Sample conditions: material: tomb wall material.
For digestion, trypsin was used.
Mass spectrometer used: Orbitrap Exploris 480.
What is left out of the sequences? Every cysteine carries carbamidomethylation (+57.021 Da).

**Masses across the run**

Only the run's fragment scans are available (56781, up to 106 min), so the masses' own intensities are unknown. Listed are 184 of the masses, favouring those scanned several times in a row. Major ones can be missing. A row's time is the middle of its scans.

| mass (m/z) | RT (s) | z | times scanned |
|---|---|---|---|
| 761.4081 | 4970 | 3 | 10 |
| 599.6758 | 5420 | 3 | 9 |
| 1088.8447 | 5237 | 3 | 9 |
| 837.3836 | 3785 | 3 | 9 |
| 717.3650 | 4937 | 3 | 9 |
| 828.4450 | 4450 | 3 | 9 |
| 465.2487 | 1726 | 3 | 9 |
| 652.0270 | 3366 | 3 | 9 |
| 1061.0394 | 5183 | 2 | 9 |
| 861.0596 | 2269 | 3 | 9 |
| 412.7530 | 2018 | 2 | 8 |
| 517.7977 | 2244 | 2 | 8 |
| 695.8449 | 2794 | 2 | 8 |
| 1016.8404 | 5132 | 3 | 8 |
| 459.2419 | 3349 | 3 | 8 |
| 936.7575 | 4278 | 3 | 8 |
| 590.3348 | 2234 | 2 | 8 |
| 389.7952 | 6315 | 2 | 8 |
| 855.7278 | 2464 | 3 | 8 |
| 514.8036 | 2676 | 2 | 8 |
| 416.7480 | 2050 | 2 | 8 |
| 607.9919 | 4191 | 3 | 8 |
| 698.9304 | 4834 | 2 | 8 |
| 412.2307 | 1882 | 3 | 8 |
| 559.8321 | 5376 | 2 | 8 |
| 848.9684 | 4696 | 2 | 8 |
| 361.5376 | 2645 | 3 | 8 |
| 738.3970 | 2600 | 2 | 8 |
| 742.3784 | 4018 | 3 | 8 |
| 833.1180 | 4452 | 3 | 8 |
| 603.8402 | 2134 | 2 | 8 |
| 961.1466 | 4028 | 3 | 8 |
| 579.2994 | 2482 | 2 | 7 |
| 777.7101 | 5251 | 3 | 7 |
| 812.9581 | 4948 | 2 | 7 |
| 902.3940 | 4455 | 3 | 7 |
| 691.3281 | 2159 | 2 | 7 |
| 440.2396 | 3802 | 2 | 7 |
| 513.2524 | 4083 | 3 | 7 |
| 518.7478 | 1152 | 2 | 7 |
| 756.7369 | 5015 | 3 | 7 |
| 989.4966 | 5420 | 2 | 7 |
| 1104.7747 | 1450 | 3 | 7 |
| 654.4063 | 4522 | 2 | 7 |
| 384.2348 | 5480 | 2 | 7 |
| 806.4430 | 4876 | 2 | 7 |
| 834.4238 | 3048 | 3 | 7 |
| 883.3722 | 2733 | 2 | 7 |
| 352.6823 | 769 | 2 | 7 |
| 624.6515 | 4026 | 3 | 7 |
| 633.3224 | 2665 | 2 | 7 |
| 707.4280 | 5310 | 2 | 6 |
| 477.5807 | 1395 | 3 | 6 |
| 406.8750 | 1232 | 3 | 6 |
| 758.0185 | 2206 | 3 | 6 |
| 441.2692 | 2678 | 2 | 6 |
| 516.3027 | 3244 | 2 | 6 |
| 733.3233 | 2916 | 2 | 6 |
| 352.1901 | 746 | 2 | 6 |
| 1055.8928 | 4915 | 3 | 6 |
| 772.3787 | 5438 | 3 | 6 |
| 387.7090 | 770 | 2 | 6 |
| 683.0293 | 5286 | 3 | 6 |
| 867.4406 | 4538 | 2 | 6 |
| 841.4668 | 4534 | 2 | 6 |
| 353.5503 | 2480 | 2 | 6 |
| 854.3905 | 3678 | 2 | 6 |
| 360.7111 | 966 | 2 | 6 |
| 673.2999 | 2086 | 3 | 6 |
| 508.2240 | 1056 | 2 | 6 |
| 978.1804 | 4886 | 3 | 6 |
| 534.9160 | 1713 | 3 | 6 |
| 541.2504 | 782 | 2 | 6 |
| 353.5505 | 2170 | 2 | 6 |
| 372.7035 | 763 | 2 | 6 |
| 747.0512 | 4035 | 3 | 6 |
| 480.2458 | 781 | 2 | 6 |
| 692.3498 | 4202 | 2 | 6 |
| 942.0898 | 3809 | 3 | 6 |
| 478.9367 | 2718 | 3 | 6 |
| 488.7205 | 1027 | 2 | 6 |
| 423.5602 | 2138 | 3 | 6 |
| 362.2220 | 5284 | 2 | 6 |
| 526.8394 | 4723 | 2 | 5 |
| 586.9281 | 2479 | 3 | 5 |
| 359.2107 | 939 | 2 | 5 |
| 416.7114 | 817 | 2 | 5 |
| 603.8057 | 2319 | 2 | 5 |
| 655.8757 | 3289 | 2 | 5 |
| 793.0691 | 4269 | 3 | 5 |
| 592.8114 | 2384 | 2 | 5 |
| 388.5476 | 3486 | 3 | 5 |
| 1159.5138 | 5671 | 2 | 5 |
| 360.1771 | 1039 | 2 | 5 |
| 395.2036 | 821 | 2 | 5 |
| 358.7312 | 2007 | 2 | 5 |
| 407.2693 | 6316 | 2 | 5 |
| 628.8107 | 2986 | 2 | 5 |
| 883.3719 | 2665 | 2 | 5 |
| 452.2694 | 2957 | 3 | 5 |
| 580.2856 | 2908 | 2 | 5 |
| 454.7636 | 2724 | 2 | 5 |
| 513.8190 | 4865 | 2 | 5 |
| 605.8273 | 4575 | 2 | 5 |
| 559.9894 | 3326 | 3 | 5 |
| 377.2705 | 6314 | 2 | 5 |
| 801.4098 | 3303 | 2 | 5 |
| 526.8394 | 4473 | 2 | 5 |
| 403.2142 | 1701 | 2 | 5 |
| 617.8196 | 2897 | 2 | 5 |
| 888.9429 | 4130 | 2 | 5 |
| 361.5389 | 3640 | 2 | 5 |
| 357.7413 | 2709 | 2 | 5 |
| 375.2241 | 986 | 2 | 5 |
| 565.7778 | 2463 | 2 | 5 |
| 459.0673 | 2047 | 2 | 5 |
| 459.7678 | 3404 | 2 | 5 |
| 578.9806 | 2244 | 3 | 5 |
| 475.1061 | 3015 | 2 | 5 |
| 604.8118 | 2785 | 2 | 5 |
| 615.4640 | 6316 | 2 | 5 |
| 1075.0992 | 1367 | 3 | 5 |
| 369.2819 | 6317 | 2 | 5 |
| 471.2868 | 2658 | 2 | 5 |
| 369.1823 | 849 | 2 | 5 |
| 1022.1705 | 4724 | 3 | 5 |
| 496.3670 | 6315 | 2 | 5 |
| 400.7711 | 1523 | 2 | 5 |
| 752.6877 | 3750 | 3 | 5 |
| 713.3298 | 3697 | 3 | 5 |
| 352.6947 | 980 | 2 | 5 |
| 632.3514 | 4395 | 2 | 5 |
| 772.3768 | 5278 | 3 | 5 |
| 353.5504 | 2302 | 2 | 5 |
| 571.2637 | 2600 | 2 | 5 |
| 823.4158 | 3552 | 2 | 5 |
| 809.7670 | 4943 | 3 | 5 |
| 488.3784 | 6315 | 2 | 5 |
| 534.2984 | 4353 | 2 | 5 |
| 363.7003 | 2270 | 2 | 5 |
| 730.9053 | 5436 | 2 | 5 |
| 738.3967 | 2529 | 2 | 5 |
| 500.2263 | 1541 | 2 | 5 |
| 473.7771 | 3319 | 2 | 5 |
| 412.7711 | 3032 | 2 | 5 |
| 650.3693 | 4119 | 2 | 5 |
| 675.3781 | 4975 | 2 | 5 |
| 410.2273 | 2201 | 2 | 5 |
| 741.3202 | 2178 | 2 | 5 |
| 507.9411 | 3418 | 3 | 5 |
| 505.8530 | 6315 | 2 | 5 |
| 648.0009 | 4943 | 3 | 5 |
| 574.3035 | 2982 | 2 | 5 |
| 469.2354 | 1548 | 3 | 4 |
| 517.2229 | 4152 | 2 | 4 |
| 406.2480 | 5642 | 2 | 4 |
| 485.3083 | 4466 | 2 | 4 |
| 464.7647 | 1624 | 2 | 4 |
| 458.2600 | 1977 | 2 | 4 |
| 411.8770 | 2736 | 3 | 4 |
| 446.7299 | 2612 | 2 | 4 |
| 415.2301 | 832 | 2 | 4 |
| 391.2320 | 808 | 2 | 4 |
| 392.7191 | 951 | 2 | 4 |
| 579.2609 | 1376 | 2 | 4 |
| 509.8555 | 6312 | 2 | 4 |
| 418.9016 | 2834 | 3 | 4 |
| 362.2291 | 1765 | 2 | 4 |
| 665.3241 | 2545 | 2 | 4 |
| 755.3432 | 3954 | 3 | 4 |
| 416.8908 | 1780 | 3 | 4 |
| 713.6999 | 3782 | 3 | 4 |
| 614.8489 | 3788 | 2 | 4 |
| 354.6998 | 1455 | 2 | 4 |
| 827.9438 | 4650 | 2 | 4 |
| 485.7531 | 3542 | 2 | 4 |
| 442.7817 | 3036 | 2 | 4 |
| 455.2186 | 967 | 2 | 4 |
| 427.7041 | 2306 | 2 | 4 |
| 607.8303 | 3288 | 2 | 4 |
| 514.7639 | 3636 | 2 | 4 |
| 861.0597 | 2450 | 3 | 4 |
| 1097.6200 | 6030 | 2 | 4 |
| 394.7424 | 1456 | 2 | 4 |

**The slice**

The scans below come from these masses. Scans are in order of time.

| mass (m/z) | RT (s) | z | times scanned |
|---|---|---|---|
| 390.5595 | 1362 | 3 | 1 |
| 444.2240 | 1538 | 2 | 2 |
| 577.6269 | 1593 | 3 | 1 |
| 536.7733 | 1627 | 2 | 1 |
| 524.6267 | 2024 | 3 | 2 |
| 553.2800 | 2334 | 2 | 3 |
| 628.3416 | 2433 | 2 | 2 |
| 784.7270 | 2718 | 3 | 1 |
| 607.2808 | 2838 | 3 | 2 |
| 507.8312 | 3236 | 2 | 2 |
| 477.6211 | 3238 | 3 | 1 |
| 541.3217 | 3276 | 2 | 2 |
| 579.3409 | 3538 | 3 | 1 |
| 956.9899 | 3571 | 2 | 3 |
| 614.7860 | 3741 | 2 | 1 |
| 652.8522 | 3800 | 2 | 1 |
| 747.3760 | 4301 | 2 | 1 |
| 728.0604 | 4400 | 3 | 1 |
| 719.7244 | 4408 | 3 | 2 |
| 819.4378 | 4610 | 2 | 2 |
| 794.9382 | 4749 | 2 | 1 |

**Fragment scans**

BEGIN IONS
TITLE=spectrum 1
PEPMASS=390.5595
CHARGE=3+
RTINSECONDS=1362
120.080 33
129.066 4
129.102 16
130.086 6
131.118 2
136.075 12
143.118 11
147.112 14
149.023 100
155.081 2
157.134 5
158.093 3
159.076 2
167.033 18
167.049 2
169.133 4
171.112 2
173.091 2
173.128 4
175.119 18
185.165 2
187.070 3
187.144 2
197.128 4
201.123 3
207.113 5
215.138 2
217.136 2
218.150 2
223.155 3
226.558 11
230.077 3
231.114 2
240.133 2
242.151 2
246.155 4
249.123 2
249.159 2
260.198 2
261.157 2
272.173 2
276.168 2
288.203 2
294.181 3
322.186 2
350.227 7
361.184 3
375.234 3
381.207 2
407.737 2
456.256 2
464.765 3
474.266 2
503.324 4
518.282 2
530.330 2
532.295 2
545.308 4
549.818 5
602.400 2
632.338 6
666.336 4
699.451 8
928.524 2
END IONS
Best hit: AGINDPVKVTR
Confidence: almost certain
Also possible: none
Fragment ions: 175.119 is y1 | 276.168 is y2 | 375.234 is y3 | 503.324 is y4 | 602.400 is y5 | 699.451 is y6 | 350.227 is y6^2 | 407.737 is y7^2 | 928.524 is y8 | 464.765 is y8^2 | 549.818 is y10^2 | 129.066 is b2 | 242.151 is b3 | 158.093 is y1-NH3 | 456.256 is y8-NH3^2

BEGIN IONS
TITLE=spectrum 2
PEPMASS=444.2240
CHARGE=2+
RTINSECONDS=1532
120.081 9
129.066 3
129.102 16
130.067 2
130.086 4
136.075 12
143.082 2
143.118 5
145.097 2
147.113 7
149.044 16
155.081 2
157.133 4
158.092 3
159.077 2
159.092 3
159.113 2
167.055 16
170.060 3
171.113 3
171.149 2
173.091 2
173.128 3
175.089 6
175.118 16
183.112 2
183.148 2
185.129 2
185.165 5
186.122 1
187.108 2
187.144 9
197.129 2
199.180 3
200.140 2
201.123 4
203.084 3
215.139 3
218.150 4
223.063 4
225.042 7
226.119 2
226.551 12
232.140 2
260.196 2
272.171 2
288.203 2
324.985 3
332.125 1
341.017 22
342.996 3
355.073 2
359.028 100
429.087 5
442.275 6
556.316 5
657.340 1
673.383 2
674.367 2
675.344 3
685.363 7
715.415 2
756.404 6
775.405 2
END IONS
Best hit: MAENPLGR
Confidence: highly likely
Also possible: none
Fragment ions: 175.118 is y1 | 232.140 is y2 | 442.275 is y4 | 556.316 is y5 | 685.363 is y6 | 756.404 is y7 | 203.084 is b2 | 332.125 is b3 | 158.092 is y1-NH3 | 175.089 is a2

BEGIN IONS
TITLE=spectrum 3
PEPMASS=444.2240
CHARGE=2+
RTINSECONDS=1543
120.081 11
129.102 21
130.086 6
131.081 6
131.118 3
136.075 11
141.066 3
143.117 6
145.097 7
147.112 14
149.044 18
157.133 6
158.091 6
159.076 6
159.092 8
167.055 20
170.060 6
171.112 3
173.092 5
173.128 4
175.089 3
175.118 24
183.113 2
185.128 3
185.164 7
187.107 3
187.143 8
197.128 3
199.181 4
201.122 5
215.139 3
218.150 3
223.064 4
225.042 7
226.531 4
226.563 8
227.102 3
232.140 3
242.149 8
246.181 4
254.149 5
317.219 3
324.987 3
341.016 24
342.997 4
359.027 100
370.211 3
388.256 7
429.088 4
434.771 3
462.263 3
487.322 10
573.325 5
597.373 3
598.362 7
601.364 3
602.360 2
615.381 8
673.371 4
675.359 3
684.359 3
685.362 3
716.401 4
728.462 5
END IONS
The same precursor as scan 2 and at about the same time. The peaks in common include that scan's y1, y2 and y6.
Best hit: MAENPLGR
Confidence: highly likely
Also possible: none
Fragment ions: 175.118 is y1 | 232.140 is y2 | 685.362 is y6 | 158.091 is y1-NH3 | 175.089 is a2

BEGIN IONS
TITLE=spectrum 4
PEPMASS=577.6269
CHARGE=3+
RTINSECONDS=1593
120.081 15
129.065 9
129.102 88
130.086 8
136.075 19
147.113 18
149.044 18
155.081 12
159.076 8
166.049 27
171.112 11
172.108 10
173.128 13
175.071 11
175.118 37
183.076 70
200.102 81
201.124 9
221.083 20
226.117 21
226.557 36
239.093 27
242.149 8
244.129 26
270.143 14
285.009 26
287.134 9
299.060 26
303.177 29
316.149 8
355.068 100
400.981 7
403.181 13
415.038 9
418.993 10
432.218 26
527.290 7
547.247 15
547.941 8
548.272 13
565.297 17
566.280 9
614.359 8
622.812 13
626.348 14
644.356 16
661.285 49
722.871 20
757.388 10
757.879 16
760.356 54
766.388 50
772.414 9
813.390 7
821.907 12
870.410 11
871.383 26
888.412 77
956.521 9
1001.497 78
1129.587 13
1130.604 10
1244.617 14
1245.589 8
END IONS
Best hit: AQSSLDKLQVNDEQR
Confidence: almost certain
Also possible: none
Fragment ions: 175.118 is y1 | 303.177 is y2 | 432.218 is y3 | 547.247 is y4 | 661.285 is y5 | 760.356 is y6 | 888.412 is y7 | 1001.497 is y8 | 1129.587 is y9 | 565.297 is y9^2 | 1244.617 is y10 | 622.812 is y10^2 | 722.871 is y12^2 | 766.388 is y13^2 | 200.102 is b2 | 287.134 is b3 | 870.410 is y7-H2O | 871.383 is y7-NH3 | 757.879 is y13-NH3^2 | 821.907 is y14-NH3^2 | 183.076 is b2-NH3 | 172.108 is a2 | 173.128 is SL-CO internal | 175.071 is SS internal | 201.124 is SL internal | 242.149 is LQ internal | 244.129 is DK internal | 316.149 is SLD internal | 403.181 is SSLD internal

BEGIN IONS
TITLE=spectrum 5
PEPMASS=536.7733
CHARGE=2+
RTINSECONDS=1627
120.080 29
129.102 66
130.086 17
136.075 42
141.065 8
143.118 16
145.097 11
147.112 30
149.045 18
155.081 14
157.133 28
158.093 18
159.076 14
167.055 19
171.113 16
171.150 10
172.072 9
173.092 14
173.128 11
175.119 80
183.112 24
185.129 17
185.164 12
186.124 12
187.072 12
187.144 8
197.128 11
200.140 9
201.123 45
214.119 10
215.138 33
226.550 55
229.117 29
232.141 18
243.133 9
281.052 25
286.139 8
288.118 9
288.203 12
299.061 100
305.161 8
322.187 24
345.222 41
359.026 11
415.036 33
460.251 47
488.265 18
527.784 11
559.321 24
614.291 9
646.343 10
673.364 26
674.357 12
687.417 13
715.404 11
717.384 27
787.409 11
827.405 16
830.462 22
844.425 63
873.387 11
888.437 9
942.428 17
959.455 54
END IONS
Best hit: LDGNNAE[Methyl]LGR
Confidence: highly likely
Also possible: none
Fragment ions: 175.119 is y1 | 232.141 is y2 | 345.222 is y3 | 559.321 is y5 | 673.364 is y6 | 787.409 is y7 | 844.425 is y8 | 959.455 is y9 | 229.117 is b2 | 286.139 is b3 | 158.093 is y1-NH3 | 827.405 is y8-NH3 | 942.428 is y9-NH3 | 201.123 is a2

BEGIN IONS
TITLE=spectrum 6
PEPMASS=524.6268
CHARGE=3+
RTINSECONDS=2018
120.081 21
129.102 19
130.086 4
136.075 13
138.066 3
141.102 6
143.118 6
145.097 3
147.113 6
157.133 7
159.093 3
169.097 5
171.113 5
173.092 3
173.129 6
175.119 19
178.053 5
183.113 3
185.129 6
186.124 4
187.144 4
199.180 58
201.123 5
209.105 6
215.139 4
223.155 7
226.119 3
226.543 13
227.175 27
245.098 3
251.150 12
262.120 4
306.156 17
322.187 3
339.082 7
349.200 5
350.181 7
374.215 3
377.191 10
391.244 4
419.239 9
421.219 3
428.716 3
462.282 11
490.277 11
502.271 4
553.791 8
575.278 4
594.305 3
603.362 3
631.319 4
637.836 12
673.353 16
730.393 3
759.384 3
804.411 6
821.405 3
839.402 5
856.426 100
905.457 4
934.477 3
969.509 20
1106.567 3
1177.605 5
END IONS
Best hit: LLAPAHLPQEQAQR
Confidence: almost certain
Also possible: none
Fragment ions: 175.119 is y1 | 374.215 is y3 | 502.271 is y4 | 631.319 is y5 | 759.384 is y6 | 856.426 is y7 | 428.716 is y7^2 | 969.509 is y8 | 1106.567 is y9 | 553.791 is y9^2 | 1177.605 is y10 | 637.836 is y11^2 | 673.353 is y12^2 | 227.175 is b2 | 603.362 is b6 | 839.402 is y7-NH3 | 462.282 is b9-H2O^2 | 199.180 is a2 | 141.102 is AP-CO internal | 157.133 is LA-CO internal | 169.097 is AP internal | 185.129 is LA internal | 209.105 is AH internal | 223.155 is HL-CO internal | 226.119 is PQ internal | 251.150 is HL internal | 306.156 is PAH internal | 322.187 is AHL internal | 377.191 is APAH internal | 419.239 is PAHL internal

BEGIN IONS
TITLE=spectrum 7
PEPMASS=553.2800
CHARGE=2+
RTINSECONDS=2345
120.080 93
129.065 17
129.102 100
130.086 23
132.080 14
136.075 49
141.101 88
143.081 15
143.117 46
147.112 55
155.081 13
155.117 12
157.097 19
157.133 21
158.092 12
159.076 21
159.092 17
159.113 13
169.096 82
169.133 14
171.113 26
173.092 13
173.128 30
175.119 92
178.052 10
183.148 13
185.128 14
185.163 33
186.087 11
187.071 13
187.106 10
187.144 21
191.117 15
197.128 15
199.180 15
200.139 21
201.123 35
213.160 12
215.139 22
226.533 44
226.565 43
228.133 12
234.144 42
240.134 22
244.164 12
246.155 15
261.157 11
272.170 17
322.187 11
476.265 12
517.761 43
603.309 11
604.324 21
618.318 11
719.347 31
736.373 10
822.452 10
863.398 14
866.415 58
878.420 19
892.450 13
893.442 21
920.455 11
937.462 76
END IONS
Best hit: APAFDQLESK
Confidence: almost certain
Also possible: none
Fragment ions: 147.112 is y1 | 234.144 is y2 | 476.265 is y4 | 604.324 is y5 | 719.347 is y6 | 866.415 is y7 | 937.462 is y8 | 517.761 is y9^2 | 169.096 is b2 | 240.134 is b3 | 129.102 is y1-H2O | 130.086 is y1-NH3 | 141.101 is a2 | 120.080 is Imm-F

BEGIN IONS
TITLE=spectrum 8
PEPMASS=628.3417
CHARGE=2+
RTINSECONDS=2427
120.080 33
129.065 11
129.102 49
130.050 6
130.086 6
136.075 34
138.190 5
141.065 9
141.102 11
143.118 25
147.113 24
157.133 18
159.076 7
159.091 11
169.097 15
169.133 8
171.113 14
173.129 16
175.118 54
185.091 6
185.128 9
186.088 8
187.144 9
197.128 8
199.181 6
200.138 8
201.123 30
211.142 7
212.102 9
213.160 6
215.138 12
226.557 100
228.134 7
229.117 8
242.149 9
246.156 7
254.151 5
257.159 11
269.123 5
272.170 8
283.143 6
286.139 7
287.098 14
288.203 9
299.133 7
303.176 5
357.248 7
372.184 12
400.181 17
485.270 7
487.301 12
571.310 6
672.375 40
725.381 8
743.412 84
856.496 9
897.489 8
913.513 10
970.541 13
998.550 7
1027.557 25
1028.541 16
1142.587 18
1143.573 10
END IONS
Best hit: IDGGGIAGQAGALR
Confidence: almost certain
Also possible: none
Fragment ions: 175.118 is y1 | 288.203 is y2 | 487.301 is y5 | 672.375 is y7 | 743.412 is y8 | 856.496 is y9 | 913.513 is y10 | 970.541 is y11 | 1027.557 is y12 | 1142.587 is y13 | 229.117 is b2 | 286.139 is b3 | 400.181 is b5 | 201.123 is a2 | 372.184 is a5 | 228.134 is GGI internal | 242.149 is GIA internal | 287.098 is DGGG internal

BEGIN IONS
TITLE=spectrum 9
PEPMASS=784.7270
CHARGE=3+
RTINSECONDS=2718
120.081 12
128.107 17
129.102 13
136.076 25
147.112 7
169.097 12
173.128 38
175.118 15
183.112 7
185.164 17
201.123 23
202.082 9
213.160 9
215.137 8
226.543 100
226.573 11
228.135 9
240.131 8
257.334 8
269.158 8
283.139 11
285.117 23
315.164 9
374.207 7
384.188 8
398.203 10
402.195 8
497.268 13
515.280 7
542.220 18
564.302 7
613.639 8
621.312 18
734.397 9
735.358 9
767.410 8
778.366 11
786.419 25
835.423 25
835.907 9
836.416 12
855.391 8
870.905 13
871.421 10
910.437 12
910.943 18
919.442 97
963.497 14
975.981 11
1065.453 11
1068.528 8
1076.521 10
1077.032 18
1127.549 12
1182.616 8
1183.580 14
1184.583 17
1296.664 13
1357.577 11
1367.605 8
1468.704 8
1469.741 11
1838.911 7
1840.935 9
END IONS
Best hit: VTGGSIPANSGDLGYQTIGCTRK
Confidence: almost certain
Also possible: none
Fragment ions: 147.112 is y1 | 621.312 is y5 | 734.397 is y6 | 963.497 is y8 | 1183.580 is y10 | 1296.664 is y11 | 1468.704 is y13 | 919.442 is y17^2 | 975.981 is y18^2 | 1076.521 is y21^2 | 201.123 is b2 | 315.164 is b4 | 402.195 is b5 | 515.280 is b6 | 129.102 is y1-H2O | 910.437 is y17-H2O^2 | 183.112 is b2-H2O | 240.131 is b3-H2O | 384.188 is b5-H2O | 497.268 is b6-H2O | 173.128 is a2 | 169.097 is PA internal | 202.082 is NS internal | 215.137 is TI internal | 283.139 is PAN internal | 542.220 is PANSGD internal | 136.076 is Imm-Y | 910.943 is y17-H2O^2 iso1 | 1184.583 is y10 iso1

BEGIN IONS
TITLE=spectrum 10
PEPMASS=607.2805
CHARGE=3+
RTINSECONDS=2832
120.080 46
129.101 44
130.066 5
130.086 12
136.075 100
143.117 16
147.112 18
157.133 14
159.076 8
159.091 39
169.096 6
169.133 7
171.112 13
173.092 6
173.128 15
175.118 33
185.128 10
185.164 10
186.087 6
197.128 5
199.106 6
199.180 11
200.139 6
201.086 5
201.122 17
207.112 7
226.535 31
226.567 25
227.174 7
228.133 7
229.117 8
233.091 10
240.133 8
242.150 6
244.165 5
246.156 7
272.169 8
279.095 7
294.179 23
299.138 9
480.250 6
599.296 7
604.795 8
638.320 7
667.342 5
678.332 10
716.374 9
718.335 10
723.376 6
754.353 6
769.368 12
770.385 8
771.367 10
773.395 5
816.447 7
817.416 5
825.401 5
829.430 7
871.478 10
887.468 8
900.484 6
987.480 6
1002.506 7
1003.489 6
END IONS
Best hit: YDWFNDEKNKADFK
Confidence: highly likely
Also possible: none
Fragment ions: 147.112 is y1 | 294.179 is y2 | 604.795 is y10^2 | 678.332 is y11^2 | 771.367 is y12^2 | 279.095 is b2 | 129.101 is y1-H2O | 130.086 is y1-NH3 | 120.080 is Imm-F | 136.075 is Imm-Y | 159.091 is Imm-W

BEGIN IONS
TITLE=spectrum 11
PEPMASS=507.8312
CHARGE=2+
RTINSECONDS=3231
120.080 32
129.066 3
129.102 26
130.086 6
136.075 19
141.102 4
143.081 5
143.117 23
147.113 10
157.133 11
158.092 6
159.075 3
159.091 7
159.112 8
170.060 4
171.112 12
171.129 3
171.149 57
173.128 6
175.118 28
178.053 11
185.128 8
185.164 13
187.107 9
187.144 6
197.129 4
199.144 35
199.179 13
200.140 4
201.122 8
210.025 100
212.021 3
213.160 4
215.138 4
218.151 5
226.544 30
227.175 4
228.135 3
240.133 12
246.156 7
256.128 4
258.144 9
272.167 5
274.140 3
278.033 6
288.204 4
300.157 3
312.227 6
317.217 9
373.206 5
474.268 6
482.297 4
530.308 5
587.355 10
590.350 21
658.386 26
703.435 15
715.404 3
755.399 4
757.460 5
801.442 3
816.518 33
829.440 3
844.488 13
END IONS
Best hit: VVLISSVVAK
Confidence: almost certain
Also possible: none
Fragment ions: 147.113 is y1 | 218.151 is y2 | 317.217 is y3 | 590.350 is y6 | 703.435 is y7 | 816.518 is y8 | 199.144 is b2 | 312.227 is b3 | 129.102 is y1-H2O | 130.086 is y1-NH3 | 200.140 is y2-H2O | 201.122 is y2-NH3 | 171.149 is a2 | 256.128 is SSV-H2O internal | 274.140 is SSV internal | 373.206 is SSVV internal

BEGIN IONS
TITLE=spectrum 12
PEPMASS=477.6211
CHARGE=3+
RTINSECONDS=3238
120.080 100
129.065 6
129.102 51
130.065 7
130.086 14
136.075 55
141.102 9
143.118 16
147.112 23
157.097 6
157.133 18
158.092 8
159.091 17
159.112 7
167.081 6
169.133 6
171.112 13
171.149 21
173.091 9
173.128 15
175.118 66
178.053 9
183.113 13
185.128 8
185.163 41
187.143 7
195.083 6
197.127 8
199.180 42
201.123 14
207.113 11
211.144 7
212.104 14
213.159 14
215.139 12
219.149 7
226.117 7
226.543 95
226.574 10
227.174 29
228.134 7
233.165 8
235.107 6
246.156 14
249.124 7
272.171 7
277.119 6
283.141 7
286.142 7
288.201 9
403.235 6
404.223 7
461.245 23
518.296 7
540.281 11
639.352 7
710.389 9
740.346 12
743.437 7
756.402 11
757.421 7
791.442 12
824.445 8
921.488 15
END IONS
Best hit: LLLVAPNAVHVER
Confidence: almost certain
Also possible: none
Fragment ions: 175.118 is y1 | 403.235 is y3 | 540.281 is y4 | 639.352 is y5 | 710.389 is y6 | 824.445 is y7 | 921.488 is y8 | 461.245 is y8^2 | 227.174 is b2 | 158.092 is y1-NH3 | 199.180 is a2 | 283.141 is APN internal

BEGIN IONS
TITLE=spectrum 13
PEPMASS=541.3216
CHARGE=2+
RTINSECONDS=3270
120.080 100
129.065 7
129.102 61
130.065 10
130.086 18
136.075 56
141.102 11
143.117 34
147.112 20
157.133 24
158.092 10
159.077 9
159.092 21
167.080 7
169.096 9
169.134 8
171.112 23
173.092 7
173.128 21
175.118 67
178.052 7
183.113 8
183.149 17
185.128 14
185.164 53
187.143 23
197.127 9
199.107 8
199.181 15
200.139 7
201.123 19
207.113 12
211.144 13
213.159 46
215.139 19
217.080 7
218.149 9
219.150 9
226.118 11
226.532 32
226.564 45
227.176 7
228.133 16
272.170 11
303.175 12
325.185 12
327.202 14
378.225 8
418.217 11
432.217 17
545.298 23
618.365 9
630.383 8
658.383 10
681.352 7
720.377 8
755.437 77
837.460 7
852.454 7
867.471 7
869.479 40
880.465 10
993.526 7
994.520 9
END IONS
Best hit: VLNPLIEAGR
Confidence: almost certain
Also possible: none
Fragment ions: 175.118 is y1 | 303.175 is y3 | 432.217 is y4 | 545.298 is y5 | 658.383 is y6 | 755.437 is y7 | 378.225 is y7^2 | 869.479 is y8 | 213.159 is b2 | 327.202 is b3 | 158.092 is y1-NH3 | 852.454 is y8-NH3 | 185.164 is a2 | 325.185 is LNP internal

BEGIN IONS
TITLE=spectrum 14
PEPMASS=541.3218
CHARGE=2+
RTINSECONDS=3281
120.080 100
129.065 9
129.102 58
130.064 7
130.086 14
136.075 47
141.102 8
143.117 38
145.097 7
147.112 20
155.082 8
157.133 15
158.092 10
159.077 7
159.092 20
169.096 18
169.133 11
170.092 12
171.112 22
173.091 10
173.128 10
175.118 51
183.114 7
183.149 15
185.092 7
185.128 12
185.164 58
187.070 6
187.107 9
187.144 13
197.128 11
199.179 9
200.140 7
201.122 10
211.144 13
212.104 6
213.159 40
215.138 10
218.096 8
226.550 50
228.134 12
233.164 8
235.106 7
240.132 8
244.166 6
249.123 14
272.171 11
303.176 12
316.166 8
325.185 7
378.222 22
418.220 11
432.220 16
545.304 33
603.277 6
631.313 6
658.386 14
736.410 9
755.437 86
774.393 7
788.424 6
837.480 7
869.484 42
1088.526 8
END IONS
The same precursor as scan 13 and at about the same time. Recurring here: scan 13's y1, y3, y4, y5, y6, y7, y7^2 and y8.
Best hit: VLNPLIEAGR
Confidence: almost certain
Also possible: none
Fragment ions: 175.118 is y1 | 303.176 is y3 | 432.220 is y4 | 545.304 is y5 | 658.386 is y6 | 755.437 is y7 | 378.222 is y7^2 | 869.484 is y8 | 213.159 is b2 | 158.092 is y1-NH3 | 185.164 is a2 | 325.185 is LNP internal

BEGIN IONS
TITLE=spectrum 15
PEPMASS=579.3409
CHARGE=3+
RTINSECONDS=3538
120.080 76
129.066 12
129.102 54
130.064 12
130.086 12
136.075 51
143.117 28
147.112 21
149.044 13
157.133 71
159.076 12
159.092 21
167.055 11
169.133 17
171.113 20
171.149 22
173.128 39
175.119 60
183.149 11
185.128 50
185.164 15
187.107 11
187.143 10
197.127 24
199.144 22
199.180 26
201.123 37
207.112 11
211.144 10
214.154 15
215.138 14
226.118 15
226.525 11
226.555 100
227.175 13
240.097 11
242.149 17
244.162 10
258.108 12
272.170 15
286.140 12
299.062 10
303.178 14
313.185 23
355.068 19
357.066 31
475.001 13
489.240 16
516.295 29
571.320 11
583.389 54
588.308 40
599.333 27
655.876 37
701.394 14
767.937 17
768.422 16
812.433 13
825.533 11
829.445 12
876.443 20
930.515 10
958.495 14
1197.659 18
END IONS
Best hit: ALQILGDEANKPLVVR
Confidence: highly likely
Also possible: none
Fragment ions: 175.119 is y1 | 583.389 is y5 | 825.533 is y7 | 1197.659 is y11 | 599.333 is y11^2 | 655.876 is y12^2 | 185.128 is b2 | 313.185 is b3 | 767.937 is y14-NH3^2 | 157.133 is a2 | 286.140 is LGD internal

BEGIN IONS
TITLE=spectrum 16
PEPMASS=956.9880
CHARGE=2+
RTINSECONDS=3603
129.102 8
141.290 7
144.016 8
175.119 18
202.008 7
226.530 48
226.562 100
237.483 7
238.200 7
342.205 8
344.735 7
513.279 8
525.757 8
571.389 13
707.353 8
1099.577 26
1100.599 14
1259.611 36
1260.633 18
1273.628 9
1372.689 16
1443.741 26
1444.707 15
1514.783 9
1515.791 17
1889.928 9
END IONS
Best hit: GGGVGAAALCGGGGQGDALIVR
Confidence: highly likely
Also possible: none
Fragment ions: 175.119 is y1 | 571.389 is y5 | 1099.577 is y12 | 1259.611 is y13 | 1372.689 is y14 | 1443.741 is y15 | 1514.783 is y16 | 513.279 is y11-NH3^2 | 1515.791 is y16 iso1

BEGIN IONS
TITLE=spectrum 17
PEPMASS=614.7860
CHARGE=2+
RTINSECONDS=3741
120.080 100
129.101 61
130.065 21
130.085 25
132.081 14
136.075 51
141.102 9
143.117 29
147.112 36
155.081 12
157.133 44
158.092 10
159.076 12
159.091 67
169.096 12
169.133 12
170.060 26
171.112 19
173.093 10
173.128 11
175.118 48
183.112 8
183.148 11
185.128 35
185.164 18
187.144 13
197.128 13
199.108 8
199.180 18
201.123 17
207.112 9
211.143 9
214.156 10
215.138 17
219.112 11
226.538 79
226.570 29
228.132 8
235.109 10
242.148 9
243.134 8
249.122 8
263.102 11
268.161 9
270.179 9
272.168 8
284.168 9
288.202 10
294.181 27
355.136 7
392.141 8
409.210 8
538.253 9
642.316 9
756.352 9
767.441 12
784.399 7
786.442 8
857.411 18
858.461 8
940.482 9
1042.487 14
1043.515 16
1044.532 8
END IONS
Best hit: no reliable match

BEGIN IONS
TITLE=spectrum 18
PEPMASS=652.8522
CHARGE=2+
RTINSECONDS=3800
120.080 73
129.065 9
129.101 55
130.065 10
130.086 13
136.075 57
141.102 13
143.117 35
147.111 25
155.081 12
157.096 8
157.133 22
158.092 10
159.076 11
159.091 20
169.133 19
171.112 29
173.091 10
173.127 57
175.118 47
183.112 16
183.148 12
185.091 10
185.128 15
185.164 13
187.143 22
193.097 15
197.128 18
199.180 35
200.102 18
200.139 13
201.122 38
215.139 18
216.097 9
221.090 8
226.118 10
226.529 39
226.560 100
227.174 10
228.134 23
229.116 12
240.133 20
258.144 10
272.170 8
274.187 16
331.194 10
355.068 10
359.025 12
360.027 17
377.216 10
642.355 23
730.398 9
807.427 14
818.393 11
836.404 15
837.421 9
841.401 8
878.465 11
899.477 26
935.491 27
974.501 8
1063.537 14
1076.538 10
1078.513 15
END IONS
Best hit: GLAGAGATFADVVR
Confidence: almost certain
Also possible: none
Fragment ions: 175.118 is y1 | 274.187 is y2 | 807.427 is y7 | 878.465 is y8 | 935.491 is y9 | 1063.537 is y11 | 171.112 is b2 | 158.092 is y1-NH3 | 143.117 is a2 | 200.102 is AGA internal | 120.080 is Imm-F

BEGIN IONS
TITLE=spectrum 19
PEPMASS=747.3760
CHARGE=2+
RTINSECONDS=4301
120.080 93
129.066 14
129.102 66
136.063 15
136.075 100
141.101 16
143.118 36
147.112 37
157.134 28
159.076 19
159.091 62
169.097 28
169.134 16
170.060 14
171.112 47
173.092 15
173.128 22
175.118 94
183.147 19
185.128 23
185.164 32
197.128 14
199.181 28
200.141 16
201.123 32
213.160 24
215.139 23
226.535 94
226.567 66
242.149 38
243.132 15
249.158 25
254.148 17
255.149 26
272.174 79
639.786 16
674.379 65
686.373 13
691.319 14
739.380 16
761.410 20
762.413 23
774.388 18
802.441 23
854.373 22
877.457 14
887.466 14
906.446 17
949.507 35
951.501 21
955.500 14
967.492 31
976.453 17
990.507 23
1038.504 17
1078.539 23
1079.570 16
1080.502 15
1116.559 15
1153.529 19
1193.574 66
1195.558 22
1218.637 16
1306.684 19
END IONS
Best hit: VAAVDALYQDMAAR
Confidence: almost certain
Also possible: none
Fragment ions: 175.118 is y1 | 691.319 is y6 | 854.373 is y7 | 1038.504 is y9 | 1153.529 is y10 | 171.112 is b2 | 242.149 is b3 | 143.118 is a2 | 136.075 is Imm-Y

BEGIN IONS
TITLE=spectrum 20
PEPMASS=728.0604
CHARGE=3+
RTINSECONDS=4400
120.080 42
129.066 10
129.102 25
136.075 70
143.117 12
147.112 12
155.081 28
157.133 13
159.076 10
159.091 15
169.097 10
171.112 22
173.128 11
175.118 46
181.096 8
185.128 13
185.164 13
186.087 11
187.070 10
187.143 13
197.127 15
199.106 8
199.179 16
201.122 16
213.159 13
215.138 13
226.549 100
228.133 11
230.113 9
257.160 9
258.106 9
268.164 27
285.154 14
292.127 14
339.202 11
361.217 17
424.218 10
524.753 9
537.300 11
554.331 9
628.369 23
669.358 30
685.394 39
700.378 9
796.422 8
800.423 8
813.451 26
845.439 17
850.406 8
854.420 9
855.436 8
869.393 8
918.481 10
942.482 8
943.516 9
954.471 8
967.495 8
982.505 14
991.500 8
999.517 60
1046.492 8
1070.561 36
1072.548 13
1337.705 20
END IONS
Best hit: QGVVGLYQPGLAGEQGPGLSVR
Confidence: almost certain
Also possible: none
Fragment ions: 175.118 is y1 | 361.217 is y3 | 628.369 is y6 | 685.394 is y7 | 813.451 is y8 | 1070.561 is y11 | 1337.705 is y14 | 669.358 is y14^2 | 186.087 is b2 | 285.154 is b3 | 554.331 is b6 | 845.439 is b8 | 999.517 is b10 | 796.422 is y8-NH3 | 424.218 is b5-NH3 | 537.300 is b6-NH3 | 257.160 is a3 | 129.066 is AG internal | 143.117 is GL-CO internal | 155.081 is PG internal | 157.133 is LA-CO internal | 159.076 is GE-CO internal | 171.112 is GL internal | 173.128 is LS-CO internal | 185.128 is LA internal | 187.070 is GE internal | 201.122 is LS internal | 230.113 is EQ-CO internal | 258.106 is EQ internal | 268.164 is PGL internal | 292.127 is YQ internal | 339.202 is PGLA internal | 136.075 is Imm-Y

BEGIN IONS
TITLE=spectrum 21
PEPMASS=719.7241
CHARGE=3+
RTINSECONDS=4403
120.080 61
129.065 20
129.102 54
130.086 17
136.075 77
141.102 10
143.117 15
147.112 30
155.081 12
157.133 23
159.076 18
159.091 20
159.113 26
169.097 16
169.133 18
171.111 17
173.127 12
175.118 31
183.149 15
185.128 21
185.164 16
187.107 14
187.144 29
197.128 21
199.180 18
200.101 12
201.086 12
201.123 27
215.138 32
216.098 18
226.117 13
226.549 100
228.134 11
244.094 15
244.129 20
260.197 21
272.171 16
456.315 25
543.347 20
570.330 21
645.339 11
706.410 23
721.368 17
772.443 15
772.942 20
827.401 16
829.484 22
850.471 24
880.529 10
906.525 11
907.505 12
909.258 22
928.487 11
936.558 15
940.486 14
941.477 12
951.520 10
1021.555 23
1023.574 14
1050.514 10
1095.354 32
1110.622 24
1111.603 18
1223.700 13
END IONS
Best hit: GAENEIGRIPVDSIYSPVLK
Confidence: almost certain
Also possible: none
Fragment ions: 147.112 is y1 | 260.197 is y2 | 456.315 is y4 | 543.347 is y5 | 706.410 is y6 | 906.525 is y8 | 1021.555 is y9 | 772.443 is y14^2 | 129.065 is b2 | 827.401 is b8 | 940.486 is b9 | 129.102 is y1-H2O | 130.086 is y1-NH3 | 136.075 is Imm-Y | 772.942 is y14^2 iso1

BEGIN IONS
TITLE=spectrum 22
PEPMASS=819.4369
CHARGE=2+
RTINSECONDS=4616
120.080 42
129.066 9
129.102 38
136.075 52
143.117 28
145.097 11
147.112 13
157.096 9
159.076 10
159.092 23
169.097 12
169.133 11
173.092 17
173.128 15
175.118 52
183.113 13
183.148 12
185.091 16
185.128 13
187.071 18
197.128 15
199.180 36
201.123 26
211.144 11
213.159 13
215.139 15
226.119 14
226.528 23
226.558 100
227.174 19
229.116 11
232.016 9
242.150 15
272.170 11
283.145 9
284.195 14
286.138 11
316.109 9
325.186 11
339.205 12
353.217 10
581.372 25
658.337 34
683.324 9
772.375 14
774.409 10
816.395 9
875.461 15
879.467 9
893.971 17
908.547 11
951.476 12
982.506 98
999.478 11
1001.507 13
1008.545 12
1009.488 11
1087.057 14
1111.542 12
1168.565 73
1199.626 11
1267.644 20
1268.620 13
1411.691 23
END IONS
Best hit: LLGSVGEPINPEAWR
Confidence: almost certain
Also possible: none
Fragment ions: 175.118 is y1 | 658.337 is y5 | 772.375 is y6 | 982.506 is y8 | 1111.542 is y9 | 1168.565 is y10 | 1267.644 is y11 | 1411.691 is y13 | 227.174 is b2 | 284.195 is b3 | 353.217 is b4-H2O | 199.180 is a2 | 286.138 is VGE internal | 325.186 is PIN internal | 159.092 is Imm-W

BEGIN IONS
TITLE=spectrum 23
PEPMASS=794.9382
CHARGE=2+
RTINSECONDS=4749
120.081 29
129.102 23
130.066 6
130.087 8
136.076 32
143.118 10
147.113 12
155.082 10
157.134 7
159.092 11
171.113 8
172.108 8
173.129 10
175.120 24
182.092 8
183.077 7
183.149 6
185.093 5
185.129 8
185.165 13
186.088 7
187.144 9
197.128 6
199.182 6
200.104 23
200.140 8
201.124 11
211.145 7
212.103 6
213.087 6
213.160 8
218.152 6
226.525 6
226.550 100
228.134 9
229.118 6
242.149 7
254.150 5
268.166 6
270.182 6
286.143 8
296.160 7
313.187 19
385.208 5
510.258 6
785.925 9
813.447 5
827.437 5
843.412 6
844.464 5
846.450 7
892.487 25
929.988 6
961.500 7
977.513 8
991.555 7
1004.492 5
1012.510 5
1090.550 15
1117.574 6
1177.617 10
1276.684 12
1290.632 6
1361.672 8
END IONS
Best hit: QAIVDAVFQGAATVAK
Confidence: almost certain
Also possible: none
Fragment ions: 147.113 is y1 | 218.152 is y2 | 892.487 is y9 | 991.555 is y10 | 1177.617 is y12 | 1276.684 is y13 | 200.104 is b2 | 313.187 is b3 | 844.464 is b8 | 129.102 is y1-H2O | 130.087 is y1-NH3 | 200.140 is y2-H2O | 201.124 is y2-NH3 | 182.092 is b2-H2O | 183.077 is b2-NH3 | 296.160 is b3-NH3 | 510.258 is b5-NH3 | 827.437 is b8-NH3 | 1012.510 is b10-NH3 | 172.108 is a2 | 785.925 is p-H2O^2 | 385.208 is VDAV internal | 120.081 is Imm-F

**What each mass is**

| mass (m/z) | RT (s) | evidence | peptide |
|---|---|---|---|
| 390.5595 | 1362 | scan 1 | AGINDPVKVTR |
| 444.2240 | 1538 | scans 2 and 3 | MAENPLGR |
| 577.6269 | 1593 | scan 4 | AQSSLDKLQVNDEQR |
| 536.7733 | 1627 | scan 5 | LDGNNAE[Methyl]LGR |
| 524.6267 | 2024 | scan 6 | LLAPAHLPQEQAQR |
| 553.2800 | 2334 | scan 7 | APAFDQLESK |
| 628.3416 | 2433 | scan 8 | IDGGGIAGQAGALR |
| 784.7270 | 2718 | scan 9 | VTGGSIPANSGDLGYQTIGCTRK |
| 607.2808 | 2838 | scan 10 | YDWFNDEKNKADFK |
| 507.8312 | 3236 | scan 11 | VVLISSVVAK |
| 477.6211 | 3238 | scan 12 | LLLVAPNAVHVER |
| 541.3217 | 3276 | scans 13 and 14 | VLNPLIEAGR |
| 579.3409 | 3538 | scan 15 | ALQILGDEANKPLVVR |
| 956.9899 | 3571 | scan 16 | GGGVGAAALCGGGGQGDALIVR |
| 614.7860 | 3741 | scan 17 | unlabelled |
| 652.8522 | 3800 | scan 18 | GLAGAGATFADVVR |
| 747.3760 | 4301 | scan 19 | VAAVDALYQDMAAR |
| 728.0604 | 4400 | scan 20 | QGVVGLYQPGLAGEQGPGLSVR |
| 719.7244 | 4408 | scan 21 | GAENEIGRIPVDSIYSPVLK |
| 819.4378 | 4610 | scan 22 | LLGSVGEPINPEAWR |
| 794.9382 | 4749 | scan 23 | QAIVDAVFQGAATVAK |